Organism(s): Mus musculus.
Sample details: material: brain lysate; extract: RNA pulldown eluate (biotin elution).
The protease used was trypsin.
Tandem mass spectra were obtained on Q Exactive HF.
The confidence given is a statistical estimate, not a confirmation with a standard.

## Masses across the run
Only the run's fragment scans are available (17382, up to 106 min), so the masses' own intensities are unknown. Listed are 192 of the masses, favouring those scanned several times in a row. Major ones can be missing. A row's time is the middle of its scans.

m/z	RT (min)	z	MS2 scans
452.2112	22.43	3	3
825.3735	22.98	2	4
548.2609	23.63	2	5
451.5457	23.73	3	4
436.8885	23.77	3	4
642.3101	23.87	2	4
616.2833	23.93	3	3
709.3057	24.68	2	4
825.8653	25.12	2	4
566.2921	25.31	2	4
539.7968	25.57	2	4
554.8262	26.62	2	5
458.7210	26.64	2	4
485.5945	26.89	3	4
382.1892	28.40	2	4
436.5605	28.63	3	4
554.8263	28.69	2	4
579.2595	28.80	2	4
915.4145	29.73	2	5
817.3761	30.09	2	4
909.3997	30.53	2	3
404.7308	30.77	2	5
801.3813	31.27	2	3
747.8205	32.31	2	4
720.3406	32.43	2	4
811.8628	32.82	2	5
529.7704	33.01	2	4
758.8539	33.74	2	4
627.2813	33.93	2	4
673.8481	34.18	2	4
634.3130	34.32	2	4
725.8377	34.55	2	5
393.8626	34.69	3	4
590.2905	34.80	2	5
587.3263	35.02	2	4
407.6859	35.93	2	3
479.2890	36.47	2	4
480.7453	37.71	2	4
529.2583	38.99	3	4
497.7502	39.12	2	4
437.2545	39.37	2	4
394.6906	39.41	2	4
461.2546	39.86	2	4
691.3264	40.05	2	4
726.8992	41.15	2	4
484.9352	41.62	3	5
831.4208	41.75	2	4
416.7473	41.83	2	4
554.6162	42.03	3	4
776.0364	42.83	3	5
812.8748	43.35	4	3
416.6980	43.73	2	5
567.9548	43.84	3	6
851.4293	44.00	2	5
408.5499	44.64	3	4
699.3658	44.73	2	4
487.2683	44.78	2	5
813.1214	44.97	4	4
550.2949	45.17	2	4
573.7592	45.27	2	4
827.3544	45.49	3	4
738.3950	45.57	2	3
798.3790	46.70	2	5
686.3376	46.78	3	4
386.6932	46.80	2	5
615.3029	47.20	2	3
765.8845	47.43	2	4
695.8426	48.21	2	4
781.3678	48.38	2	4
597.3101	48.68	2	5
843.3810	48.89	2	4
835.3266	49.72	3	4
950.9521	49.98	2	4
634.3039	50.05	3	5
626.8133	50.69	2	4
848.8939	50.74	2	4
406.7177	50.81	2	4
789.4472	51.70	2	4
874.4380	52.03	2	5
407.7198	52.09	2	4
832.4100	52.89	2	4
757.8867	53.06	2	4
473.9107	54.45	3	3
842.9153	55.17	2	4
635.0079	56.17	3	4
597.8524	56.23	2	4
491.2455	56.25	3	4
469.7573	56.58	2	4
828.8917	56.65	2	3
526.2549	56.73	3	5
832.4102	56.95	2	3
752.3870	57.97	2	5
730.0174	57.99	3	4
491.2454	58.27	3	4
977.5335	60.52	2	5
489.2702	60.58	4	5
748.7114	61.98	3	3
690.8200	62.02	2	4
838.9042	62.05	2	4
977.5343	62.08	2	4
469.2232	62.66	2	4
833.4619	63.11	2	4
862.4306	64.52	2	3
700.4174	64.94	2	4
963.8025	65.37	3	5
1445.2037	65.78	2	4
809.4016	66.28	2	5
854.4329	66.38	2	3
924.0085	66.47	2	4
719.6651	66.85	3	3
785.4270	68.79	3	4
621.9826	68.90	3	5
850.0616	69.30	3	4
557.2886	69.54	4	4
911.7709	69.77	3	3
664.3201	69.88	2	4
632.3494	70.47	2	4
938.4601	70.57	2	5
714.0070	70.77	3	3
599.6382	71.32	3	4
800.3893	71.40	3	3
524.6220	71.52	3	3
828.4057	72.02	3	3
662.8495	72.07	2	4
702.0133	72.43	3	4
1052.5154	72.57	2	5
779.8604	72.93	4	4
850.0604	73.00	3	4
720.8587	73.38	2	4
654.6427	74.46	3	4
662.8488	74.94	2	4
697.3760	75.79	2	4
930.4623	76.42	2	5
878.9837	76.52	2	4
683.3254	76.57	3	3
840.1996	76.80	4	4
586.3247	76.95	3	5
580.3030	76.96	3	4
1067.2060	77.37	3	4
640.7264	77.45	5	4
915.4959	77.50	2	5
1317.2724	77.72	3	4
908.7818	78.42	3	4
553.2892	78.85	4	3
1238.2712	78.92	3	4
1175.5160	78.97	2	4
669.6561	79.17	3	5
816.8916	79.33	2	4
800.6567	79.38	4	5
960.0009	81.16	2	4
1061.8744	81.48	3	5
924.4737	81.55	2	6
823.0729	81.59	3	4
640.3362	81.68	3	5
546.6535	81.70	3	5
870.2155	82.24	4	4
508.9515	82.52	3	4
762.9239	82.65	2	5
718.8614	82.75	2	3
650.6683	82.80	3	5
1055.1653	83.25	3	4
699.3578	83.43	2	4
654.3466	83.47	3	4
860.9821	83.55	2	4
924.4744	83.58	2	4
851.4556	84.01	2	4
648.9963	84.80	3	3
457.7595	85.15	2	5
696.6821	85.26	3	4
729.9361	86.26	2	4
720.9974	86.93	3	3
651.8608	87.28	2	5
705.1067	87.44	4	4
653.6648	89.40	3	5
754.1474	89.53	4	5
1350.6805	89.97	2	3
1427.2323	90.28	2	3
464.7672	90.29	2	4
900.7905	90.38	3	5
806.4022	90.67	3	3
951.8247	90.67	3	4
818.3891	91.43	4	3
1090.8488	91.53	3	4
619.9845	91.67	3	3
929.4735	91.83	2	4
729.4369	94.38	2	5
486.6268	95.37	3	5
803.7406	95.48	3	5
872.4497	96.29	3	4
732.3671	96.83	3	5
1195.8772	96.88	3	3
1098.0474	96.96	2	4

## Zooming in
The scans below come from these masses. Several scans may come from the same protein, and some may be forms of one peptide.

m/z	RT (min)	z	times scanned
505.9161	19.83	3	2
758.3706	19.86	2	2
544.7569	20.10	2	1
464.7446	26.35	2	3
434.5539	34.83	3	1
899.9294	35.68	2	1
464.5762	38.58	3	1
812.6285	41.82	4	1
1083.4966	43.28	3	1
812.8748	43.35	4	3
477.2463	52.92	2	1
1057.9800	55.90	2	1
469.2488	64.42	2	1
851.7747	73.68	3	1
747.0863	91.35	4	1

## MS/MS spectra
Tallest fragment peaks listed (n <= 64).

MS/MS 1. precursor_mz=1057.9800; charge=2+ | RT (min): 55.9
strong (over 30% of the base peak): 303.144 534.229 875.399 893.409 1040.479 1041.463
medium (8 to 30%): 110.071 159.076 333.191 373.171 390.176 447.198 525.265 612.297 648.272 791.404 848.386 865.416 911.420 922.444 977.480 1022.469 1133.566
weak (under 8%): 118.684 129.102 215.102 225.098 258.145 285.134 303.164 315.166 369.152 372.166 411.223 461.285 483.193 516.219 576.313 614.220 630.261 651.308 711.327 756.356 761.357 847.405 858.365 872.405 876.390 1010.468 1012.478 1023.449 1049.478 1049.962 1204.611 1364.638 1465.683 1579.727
Peak labels: 129.10 -> y1-H2O, 159.08 -> b2, 258.15 -> b3, 333.19 -> y2, 373.17 -> b4, 461.29 -> y3, 576.31 -> y4, 791.40 -> y6, 977.48 -> y7, 1049.48 -> precursor-NH3++, 1133.57 -> y9, 1204.61 -> y10, 1364.64 -> y11, 1465.68 -> y12, 1579.73 -> y13
Best candidate: SAVDYNTC[Carbamidomethyl]AGVWSQDKWK
Confidence: very likely
From: YTH domain-containing family protein 2 (Ythdf2, Q91YT7)

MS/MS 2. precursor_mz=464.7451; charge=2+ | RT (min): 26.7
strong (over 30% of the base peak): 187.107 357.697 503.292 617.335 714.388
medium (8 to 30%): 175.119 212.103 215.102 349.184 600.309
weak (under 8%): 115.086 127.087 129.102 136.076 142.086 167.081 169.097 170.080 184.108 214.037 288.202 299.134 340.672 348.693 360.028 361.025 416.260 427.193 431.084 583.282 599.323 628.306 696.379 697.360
Peak labels: 175.12 -> y1, 184.11 -> internal-PN-CO, 187.11 -> a2, 212.10 -> internal-PN, 215.10 -> b2, 288.20 -> y2, 299.13 -> internal-PNS, 348.69 -> y6-H2O++, 349.18 -> y6-NH3++, 357.70 -> y6++, 416.26 -> y3, 427.19 -> internal-PNSQ, 503.29 -> y4, 599.32 -> y5-H2O, 600.31 -> y5-NH3, 617.34 -> y5, 696.38 -> y6-H2O, 697.36 -> y6-NH3, 714.39 -> y6
Best candidate: DVPNSQLR
Confidence: near certain
From: YTH domain-containing family protein 2 (Ythdf2, Q91YT7)

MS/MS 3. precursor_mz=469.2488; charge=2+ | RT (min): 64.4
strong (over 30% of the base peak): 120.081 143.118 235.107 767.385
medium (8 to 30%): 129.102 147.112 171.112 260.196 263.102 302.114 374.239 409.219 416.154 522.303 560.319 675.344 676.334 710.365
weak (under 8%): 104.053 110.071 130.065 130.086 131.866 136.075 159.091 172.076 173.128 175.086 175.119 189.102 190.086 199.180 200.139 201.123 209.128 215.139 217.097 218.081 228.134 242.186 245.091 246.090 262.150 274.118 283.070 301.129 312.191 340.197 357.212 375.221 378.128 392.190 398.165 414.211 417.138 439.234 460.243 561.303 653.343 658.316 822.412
Peak labels: 104.05 -> imm M, 120.08 -> imm F, 143.12 -> a2, 171.11 -> b2, 175.12 -> y1, 200.14 -> a3, 228.13 -> b3, 246.09 -> internal-GGM, 262.15 -> y2, 392.19 -> y3-NH3, 409.22 -> y3, 460.24 -> precursor-H2O++, 522.30 -> y4, 653.34 -> y5, 710.37 -> y6, 767.39 -> y7
Best candidate: GLGGMLFSR
Confidence: near certain
From: Phospholipase DDHD1 (Ddhd1, Q80YA3)

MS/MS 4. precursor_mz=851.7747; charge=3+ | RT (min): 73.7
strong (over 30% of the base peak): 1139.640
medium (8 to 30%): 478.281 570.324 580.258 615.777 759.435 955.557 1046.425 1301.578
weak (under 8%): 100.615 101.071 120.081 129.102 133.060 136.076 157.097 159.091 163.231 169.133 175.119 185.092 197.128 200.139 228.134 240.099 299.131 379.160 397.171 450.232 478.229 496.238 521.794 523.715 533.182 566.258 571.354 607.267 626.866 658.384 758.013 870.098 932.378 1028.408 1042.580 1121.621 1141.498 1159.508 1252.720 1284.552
Peak labels: 157.10 -> internal-PS-CO, 169.13 -> internal-PV-CO, 175.12 -> y1, 185.09 -> internal-PS, 197.13 -> internal-PV, 200.14 -> internal-NI-CO, 228.13 -> internal-NI, 397.17 -> b4-H2O, 478.28 -> y9++, 496.24 -> b5-H2O, 521.79 -> y10++, 570.32 -> y11++, 571.35 -> y5, 626.87 -> y12++, 658.38 -> y6, 759.44 -> y7, 932.38 -> b9, 955.56 -> y9, 1028.41 -> b10-H2O, 1042.58 -> y10, 1046.43 -> b10, 1121.62 -> y11-H2O, 1139.64 -> y11, 1141.50 -> b11-H2O, 1159.51 -> b11, 1252.72 -> y12, 1284.55 -> b13-NH3, 1301.58 -> b13
Best candidate: EPTSVSDSENIAAIPSPVTSPVLSR
Confidence: very likely
From: Phospholipase DDHD1 (Ddhd1, Q80YA3)

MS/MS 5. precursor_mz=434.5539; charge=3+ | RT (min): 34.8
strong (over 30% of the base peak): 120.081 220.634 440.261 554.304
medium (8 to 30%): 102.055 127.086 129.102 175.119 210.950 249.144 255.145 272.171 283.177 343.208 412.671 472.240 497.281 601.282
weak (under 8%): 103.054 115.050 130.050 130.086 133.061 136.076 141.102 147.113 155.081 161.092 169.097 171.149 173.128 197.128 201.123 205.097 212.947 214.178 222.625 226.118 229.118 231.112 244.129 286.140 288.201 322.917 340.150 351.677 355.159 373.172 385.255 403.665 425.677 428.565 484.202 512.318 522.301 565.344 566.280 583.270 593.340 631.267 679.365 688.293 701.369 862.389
Peak labels: 102.06 -> imm E, 115.05 -> internal-GG, 120.08 -> imm F, 127.09 -> internal-GP-CO, 141.10 -> internal-PA-CO, 155.08 -> internal-GP, 169.10 -> internal-PA, 175.12 -> y1, 201.12 -> internal-EV-CO, 205.10 -> internal-FG, 220.63 -> y4++, 226.12 -> b2-H2O, 229.12 -> internal-EV, 244.13 -> b2, 249.14 -> y5++, 255.15 -> y2-NH3, 272.17 -> y2, 343.21 -> y3, 355.16 -> b3-H2O, 373.17 -> b3, 440.26 -> y4, 472.24 -> b4, 497.28 -> y5, 554.30 -> y6, 583.27 -> b5-H2O, 601.28 -> b5, 701.37 -> y7, 862.39 -> b8
Best candidate: DKEVEFGGPAPR
Confidence: near certain
From: YLP motif-containing protein 1 (Ylpm1, Q9R0I7)

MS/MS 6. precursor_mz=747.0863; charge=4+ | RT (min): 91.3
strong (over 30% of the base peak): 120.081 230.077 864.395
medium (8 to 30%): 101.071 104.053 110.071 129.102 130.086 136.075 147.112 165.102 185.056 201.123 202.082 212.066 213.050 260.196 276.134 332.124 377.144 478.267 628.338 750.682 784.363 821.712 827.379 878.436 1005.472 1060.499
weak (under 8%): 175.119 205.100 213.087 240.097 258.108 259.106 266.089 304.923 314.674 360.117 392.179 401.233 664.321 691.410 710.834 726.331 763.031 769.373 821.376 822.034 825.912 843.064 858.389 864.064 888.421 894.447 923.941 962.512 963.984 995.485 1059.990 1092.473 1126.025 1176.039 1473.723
Peak labels: none made
Best candidate: none found

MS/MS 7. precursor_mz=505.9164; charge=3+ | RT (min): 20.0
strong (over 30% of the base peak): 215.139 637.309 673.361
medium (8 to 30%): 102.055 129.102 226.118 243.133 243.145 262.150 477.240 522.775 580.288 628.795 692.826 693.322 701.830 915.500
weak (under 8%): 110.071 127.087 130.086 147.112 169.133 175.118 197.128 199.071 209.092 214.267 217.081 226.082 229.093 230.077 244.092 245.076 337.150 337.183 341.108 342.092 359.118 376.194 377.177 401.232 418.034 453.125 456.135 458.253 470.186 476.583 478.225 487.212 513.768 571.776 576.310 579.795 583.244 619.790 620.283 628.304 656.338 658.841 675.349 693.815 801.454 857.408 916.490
Peak labels: 102.06 -> imm E, 169.13 -> internal-PV-CO, 175.12 -> y1, 197.13 -> internal-PV, 215.14 -> a2, 217.08 -> internal-N[Deamidated]E-CO, 226.08 -> internal-EN-H2O, 230.08 -> internal-NN[Deamidated], 243.13 -> b2, 243.15 -> internal-NK, 244.09 -> internal-EN, 245.08 -> internal-N[Deamidated]E, 262.15 -> y2, 337.18 -> y6++, 341.11 -> internal-ENN[Deamidated]-H2O, 359.12 -> internal-ENN[Deamidated], 376.19 -> y3, 401.23 -> y7++, 458.25 -> y8++, 477.24 -> y4, 487.21 -> internal-N[Deamidated]ENK, 513.77 -> y9-H2O++, 522.78 -> y9++, 571.78 -> y10-NH3++, 576.31 -> y5, 580.29 -> y10++, 628.30 -> y11-H2O++, 628.80 -> y11-NH3++, 637.31 -> y11++, 656.34 -> y6-NH3, 673.36 -> y6, 692.83 -> y12-H2O++, 693.32 -> y12-NH3++, 701.83 -> y12++, 801.45 -> y7, 915.50 -> y8
Best candidate: LENN[Deamidated]ENKPVTNSR
Confidence: toss-up
Close rivals: LEN[Deamidated]NENKPVTNSR - toss-up
The peaks do not settle the modification site.
From: YTH domain-containing family protein 2 (Ythdf2, Q91YT7)

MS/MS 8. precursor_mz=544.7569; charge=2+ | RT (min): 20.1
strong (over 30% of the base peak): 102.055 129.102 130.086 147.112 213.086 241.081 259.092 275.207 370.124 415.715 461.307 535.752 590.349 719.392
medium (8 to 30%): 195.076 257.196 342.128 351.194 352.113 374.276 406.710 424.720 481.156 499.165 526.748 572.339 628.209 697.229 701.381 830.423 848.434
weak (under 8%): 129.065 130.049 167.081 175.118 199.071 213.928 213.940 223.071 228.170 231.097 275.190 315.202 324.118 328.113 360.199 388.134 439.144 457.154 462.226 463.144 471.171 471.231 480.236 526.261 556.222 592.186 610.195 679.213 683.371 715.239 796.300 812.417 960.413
Peak labels: 102.06 -> imm E, 129.10 -> y1-H2O, 130.09 -> y1-NH3, 147.11 -> y1, 213.09 -> a2, 223.07 -> b2-H2O, 228.17 -> internal-VK, 231.10 -> internal-EE-CO, 241.08 -> b2, 257.20 -> y2-H2O, 259.09 -> internal-EE, 275.21 -> y2, 315.20 -> internal-SVK, 342.13 -> a3, 351.19 -> y6-H2O++, 352.11 -> b3-H2O, 360.20 -> y6++, 370.12 -> b3, 374.28 -> y3, 388.13 -> internal-EEE, 415.72 -> y7-H2O++, 424.72 -> y7++, 461.31 -> y4, 471.17 -> a4, 480.24 -> y8-H2O++, 481.16 -> b4-H2O, 499.17 -> b4, 535.75 -> precursor-H2O++, 572.34 -> y5-H2O, 590.35 -> y5, 610.20 -> b5-H2O, 628.21 -> b5, 697.23 -> b6-H2O, 701.38 -> y6-H2O, 715.24 -> b6, 719.39 -> y6, 796.30 -> b7-H2O, 830.42 -> y7-H2O, 848.43 -> y7
Best candidate: [Gln->pyro-Glu]-QEEEESVKK
Confidence: near certain
From: YTH domain-containing family protein 2 (Ythdf2, Q91YT7)

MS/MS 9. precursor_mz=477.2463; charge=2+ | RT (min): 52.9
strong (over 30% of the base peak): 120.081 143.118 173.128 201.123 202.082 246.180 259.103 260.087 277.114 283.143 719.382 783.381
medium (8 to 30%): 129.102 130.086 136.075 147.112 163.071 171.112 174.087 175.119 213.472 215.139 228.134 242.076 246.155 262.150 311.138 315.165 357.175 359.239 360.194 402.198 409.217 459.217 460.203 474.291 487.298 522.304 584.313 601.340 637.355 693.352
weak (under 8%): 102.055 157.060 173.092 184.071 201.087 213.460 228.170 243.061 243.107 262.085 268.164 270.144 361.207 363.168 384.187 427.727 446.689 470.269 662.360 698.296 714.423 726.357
Against scan 3, this peptide measures about 16.00 Da heavier. The peaks in common include that scan's b2, b3, y1, y2, y3 and y4. Shifted by that mass: scan 3's y6 to 726.36, y7 to 783.38.
Peak labels: 120.08 -> imm F, 143.12 -> a2, 171.11 -> b2, 175.12 -> y1, 228.13 -> b3, 262.09 -> internal-GGM[Oxidation], 262.15 -> y2, 409.22 -> y3, 522.30 -> y4, 662.36 -> y6-CH4SO, 719.38 -> y7-CH4SO, 726.36 -> y6, 783.38 -> y7
Best candidate: GLGGM[Oxidation]LFSR
Confidence: near certain
From: Phospholipase DDHD1 (Ddhd1, Q80YA3)

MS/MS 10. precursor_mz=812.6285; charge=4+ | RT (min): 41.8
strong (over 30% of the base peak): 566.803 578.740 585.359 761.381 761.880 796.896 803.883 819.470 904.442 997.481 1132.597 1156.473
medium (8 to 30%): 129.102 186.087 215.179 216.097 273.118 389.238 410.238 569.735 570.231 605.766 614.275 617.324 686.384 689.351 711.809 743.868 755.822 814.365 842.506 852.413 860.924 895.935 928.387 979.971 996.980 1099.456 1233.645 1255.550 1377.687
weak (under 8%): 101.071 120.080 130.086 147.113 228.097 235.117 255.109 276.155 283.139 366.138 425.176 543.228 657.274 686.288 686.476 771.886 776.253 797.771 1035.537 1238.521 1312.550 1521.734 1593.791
Peak labels: 101.07 -> imm Q, 120.08 -> imm F, 129.10 -> y1-H2O, 130.09 -> y1-NH3, 147.11 -> y1, 186.09 -> internal-GQ, 216.10 -> internal-QS, 235.12 -> internal-PH, 255.11 -> internal-GQS-H2O, 273.12 -> internal-GQS, 276.16 -> y2, 389.24 -> y3, 410.24 -> y7++, 543.23 -> b6, 566.80 -> y10++, 569.74 -> b13-H2O++, 570.23 -> b13-NH3++, 578.74 -> b13++, 585.36 -> y5, 617.32 -> y11++, 657.27 -> b7, 689.35 -> y13++, 711.81 -> b16-H2O++, 755.82 -> b17-NH3++, 761.38 -> y15++, 761.88 -> y15++ 13C, 796.90 -> y16++, 819.47 -> y7, 852.41 -> y17-NH3++, 860.92 -> y17++, 895.94 -> y18-NH3++, 904.44 -> y18++, 928.39 -> b10, 996.98 -> y20++, 997.48 -> y20++ 13C, 1035.54 -> y9, 1099.46 -> b12, 1132.60 -> y10, 1156.47 -> b13, 1233.65 -> y11, 1238.52 -> b14-NH3, 1255.55 -> b14, 1312.55 -> b15, 1377.69 -> y13
Best candidate: GSGFGHNGVDGNGVGQSQAGSGSTPSEPHPVLEK
Confidence: near certain
From: YTH domain-containing family protein 2 (Ythdf2, Q91YT7)

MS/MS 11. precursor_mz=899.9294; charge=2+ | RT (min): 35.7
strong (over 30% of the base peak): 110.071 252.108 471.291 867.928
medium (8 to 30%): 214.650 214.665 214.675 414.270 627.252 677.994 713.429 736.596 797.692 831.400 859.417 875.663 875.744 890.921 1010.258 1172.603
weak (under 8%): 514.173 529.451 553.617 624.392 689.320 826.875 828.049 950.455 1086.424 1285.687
Peak labels: 110.07 -> imm H, 252.11 -> b2, 414.27 -> y4, 471.29 -> y5, 514.17 -> b4, 627.25 -> b5, 713.43 -> y7, 826.88 -> b15++, 831.40 -> y15++, 867.93 -> precursor-CH4SO++, 890.92 -> precursor-H2O++, 1086.42 -> b9, 1172.60 -> y11, 1285.69 -> y12
Best candidate: HNM[Oxidation]DIGTWDNKGPVAK
Confidence: near certain
From: YTH domain-containing family protein 2 (Ythdf2, Q91YT7)

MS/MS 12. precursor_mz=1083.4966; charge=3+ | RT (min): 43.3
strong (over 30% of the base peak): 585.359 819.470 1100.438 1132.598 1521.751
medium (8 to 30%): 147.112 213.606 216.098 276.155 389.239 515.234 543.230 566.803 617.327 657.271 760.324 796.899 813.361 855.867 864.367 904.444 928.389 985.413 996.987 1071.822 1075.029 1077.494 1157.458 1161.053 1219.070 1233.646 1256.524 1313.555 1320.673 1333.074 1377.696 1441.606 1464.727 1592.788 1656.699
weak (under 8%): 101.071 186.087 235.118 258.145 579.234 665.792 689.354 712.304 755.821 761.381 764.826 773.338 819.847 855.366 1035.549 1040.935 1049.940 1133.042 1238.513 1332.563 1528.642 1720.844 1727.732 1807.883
Against scan 10, the neutral mass is about 0.98 Da heavier. The peaks in common include scan 10's y11, y11++, y13, y13++, y15++, y16++, y18++ and y20++. Moved by the same mass, divided by the ion's charge: scan 10's b12 to 1100.44, b13 to 1157.46, b13++ to 579.23, b14 to 1256.52, b15 to 1313.56.
Peak labels: 101.07 -> imm Q, 147.11 -> y1, 186.09 -> internal-GQ, 216.10 -> internal-QS, 235.12 -> internal-PH, 258.15 -> y2-H2O, 276.16 -> y2, 389.24 -> y3, 515.23 -> a6, 543.23 -> b6, 566.80 -> y10++, 579.23 -> b13++, 585.36 -> y5, 617.33 -> y11++, 657.27 -> b7, 689.35 -> y13++, 712.30 -> b16-H2O++, 755.82 -> b17-H2O++, 761.38 -> y15++, 764.83 -> b17++, 796.90 -> y16++, 813.36 -> b9, 819.47 -> y7, 819.85 -> b18-H2O++, 855.37 -> b19-H2O++, 855.87 -> b19-H2O++ 13C, 864.37 -> b19++, 904.44 -> y18++, 928.39 -> b10, 985.41 -> b11, 996.99 -> y20++, 1035.55 -> y9, 1049.94 -> b24-H2O++, 1075.03 -> y22++, 1077.49 -> precursor-H2O+++, 1100.44 -> b12, 1132.60 -> y10, 1157.46 -> b13, 1161.05 -> y24++, 1233.65 -> y11, 1238.51 -> b14-H2O, 1256.52 -> b14, 1313.56 -> b15, 1320.67 -> y12, 1332.56 -> b29++, 1333.07 -> b29++ 13C, 1377.70 -> y13, 1441.61 -> b16, 1464.73 -> y14, 1521.75 -> y15, 1528.64 -> b17, 1592.79 -> y16, 1656.70 -> b18, 1720.84 -> y17, 1727.73 -> b19, 1807.88 -> y18
Best candidate: GSGFGHNGVDGN[Deamidated]GVGQSQAGSGSTPSEPHPVLEK
Confidence: near certain
From: YTH domain-containing family protein 2 (Ythdf2, Q91YT7)

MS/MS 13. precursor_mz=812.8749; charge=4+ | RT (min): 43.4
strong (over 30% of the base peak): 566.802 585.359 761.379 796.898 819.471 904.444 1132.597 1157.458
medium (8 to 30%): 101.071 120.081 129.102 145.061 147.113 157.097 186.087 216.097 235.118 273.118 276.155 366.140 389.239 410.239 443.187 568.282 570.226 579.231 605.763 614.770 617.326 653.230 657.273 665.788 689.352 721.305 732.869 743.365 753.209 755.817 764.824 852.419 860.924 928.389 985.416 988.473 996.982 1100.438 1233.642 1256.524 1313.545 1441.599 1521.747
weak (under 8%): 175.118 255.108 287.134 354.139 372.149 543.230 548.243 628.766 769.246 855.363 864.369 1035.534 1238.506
Same neutral mass as scan 12, in a different charge state and at about the same time. Shared peaks include scan 12's y11, y11++, y13++, y15, y15++, y16++, y18++ and y20++.
Peak labels: 101.07 -> imm Q, 120.08 -> imm F, 129.10 -> y1-H2O, 145.06 -> b2, 147.11 -> y1, 157.10 -> internal-GV, 186.09 -> internal-GQ, 216.10 -> internal-QS, 235.12 -> internal-PH, 255.11 -> internal-GQS-H2O, 273.12 -> internal-GQS, 276.16 -> y2, 287.13 -> internal-SQA, 389.24 -> y3, 410.24 -> y7++, 543.23 -> b6, 548.24 -> internal-PSEPH, 566.80 -> y10++, 570.23 -> b13-H2O++, 579.23 -> b13++, 585.36 -> y5, 617.33 -> y11++, 628.77 -> b14++, 657.27 -> b7, 689.35 -> y13++, 721.31 -> b16++, 732.87 -> y14++, 755.82 -> b17-H2O++, 761.38 -> y15++, 764.82 -> b17++, 796.90 -> y16++, 819.47 -> y7, 852.42 -> y17-NH3++, 855.36 -> b19-H2O++, 860.92 -> y17++, 864.37 -> b19++, 904.44 -> y18++, 928.39 -> b10, 985.42 -> b11, 988.47 -> y20-NH3++, 996.98 -> y20++, 1100.44 -> b12, 1132.60 -> y10, 1157.46 -> b13, 1233.64 -> y11, 1238.51 -> b14-H2O, 1256.52 -> b14, 1313.55 -> b15, 1441.60 -> b16, 1521.75 -> y15
Best candidate: GSGFGHNGVDGN[Deamidated]GVGQSQAGSGSTPSEPHPVLEK
Confidence: near certain
From: YTH domain-containing family protein 2 (Ythdf2, Q91YT7)

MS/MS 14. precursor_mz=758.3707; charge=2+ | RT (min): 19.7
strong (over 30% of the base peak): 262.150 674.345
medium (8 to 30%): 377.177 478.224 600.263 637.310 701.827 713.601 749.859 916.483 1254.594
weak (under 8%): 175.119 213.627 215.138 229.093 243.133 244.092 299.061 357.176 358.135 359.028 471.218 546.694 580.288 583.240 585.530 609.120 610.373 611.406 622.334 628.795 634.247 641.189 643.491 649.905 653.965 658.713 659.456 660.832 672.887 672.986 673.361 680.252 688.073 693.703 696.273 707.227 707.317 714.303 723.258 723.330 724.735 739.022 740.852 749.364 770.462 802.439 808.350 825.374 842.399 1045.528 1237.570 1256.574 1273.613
Peak labels: 175.12 -> y1, 215.14 -> a2, 229.09 -> internal-NN, 243.13 -> b2, 244.09 -> internal-EN, 262.15 -> y2, 357.18 -> b3, 358.14 -> internal-ENN, 377.18 -> y3, 471.22 -> b4, 478.22 -> y4, 580.29 -> y10++, 583.24 -> b5-NH3, 600.26 -> b5, 628.80 -> y11-NH3++, 637.31 -> y11++, 674.35 -> y6, 701.83 -> y12++, 714.30 -> b6, 749.36 -> precursor-H2O++, 749.86 -> precursor-NH3++, 802.44 -> y7, 825.37 -> b7-NH3, 842.40 -> b7, 916.48 -> y8, 1045.53 -> y9, 1237.57 -> b11-NH3, 1254.59 -> b11, 1256.57 -> y11-NH3, 1273.61 -> y11
Best candidate: LENNENKPVTN[Deamidated]SR
Confidence: near certain
From: YTH domain-containing family protein 2 (Ythdf2, Q91YT7)

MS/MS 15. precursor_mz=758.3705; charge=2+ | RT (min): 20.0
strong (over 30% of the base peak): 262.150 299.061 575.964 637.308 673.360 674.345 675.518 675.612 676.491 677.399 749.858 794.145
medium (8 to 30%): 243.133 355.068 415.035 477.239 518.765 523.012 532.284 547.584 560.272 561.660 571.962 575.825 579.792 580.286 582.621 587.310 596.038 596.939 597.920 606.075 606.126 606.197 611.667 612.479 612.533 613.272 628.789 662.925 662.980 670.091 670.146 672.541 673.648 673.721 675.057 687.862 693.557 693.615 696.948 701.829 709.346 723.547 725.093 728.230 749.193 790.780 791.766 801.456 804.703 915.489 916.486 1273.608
The same precursor as scan 14 and at about the same time. A modification may sit on another residue here, which would move the fragments between the two sites. Shared peaks include scan 14's b2, y2, y8, y10++, y11, y11++ and y12++.
Peak labels: 243.13 -> b2, 262.15 -> y2, 477.24 -> y4, 580.29 -> y10++, 628.79 -> y11-NH3++, 637.31 -> y11++, 673.36 -> y6, 701.83 -> y12++, 749.86 -> precursor-NH3++, 801.46 -> y7, 916.49 -> y8, 1273.61 -> y11
Best candidate: LENNEN[Deamidated]KPVTNSR
Confidence: likely
Close rivals: LEN[Deamidated]NENKPVTNSR - long shot; LENN[Deamidated]ENKPVTNSR - long shot
The peaks do not settle the modification site.
From: YTH domain-containing family protein 2 (Ythdf2, Q91YT7)

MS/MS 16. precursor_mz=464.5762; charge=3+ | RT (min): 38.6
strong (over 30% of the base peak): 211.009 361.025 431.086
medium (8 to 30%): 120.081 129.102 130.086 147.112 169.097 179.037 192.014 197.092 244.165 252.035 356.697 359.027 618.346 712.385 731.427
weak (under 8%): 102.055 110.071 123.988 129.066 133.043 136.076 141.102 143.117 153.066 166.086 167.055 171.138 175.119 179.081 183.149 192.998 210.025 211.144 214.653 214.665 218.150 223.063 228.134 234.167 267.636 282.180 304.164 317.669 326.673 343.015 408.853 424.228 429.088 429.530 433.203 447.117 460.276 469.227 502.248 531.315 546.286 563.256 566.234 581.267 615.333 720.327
Peak labels: 102.06 -> imm E, 110.07 -> imm H, 129.10 -> y1-H2O, 130.09 -> y1-NH3, 143.12 -> a2, 147.11 -> y1, 244.17 -> y2, 356.70 -> y6++, 502.25 -> y4, 563.26 -> b6-H2O, 581.27 -> b6, 615.33 -> y5, 712.39 -> y6
Best candidate: LGHGDTVPLEEPK
Confidence: very likely
From: E3 ubiquitin-protein ligase HERC2 (Herc2, Q4U2R1)

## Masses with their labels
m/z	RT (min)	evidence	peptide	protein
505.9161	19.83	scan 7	LENN[Deamidated]ENKPVTNSR (site uncertain)	Ythdf2
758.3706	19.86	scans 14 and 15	LENNENKPVTN[Deamidated]SR	Ythdf2
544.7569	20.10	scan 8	[Gln->pyro-Glu]-QEEEESVKK	Ythdf2
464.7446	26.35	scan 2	DVPNSQLR	Ythdf2
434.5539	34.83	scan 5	DKEVEFGGPAPR	Ylpm1
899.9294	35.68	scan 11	HNM[Oxidation]DIGTWDNKGPVAK	Ythdf2
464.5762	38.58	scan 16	LGHGDTVPLEEPK	Herc2
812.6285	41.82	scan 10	GSGFGHNGVDGNGVGQSQAGSGSTPSEPHPVLEK	Ythdf2
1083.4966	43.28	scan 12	GSGFGHNGVDGN[Deamidated]GVGQSQAGSGSTPSEPHPVLEK	Ythdf2
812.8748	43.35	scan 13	GSGFGHNGVDGN[Deamidated]GVGQSQAGSGSTPSEPHPVLEK	Ythdf2
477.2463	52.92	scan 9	GLGGM[Oxidation]LFSR	Ddhd1
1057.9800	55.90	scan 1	SAVDYNTC[Carbamidomethyl]AGVWSQDKWK	Ythdf2
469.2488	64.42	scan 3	GLGGMLFSR	Ddhd1
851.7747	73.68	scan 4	EPTSVSDSENIAAIPSPVTSPVLSR	Ddhd1
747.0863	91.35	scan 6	not assigned	-

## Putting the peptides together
- Scans 1, 2, 7, 8, 10, 11, 12, 13, 14 and 15: 6 peptides of YTH domain-containing family protein 2 (Ythdf2, Q91YT7). These scans cover residues 271-286, 358-391, 475-492, 504-511, 515-527 and 564-572 of its 579 residues.
- Scans 3, 4 and 9: 2 peptides of Phospholipase DDHD1 (Ddhd1, Q80YA3). These scans cover residues 355-379 and 403-411 of its 547 residues.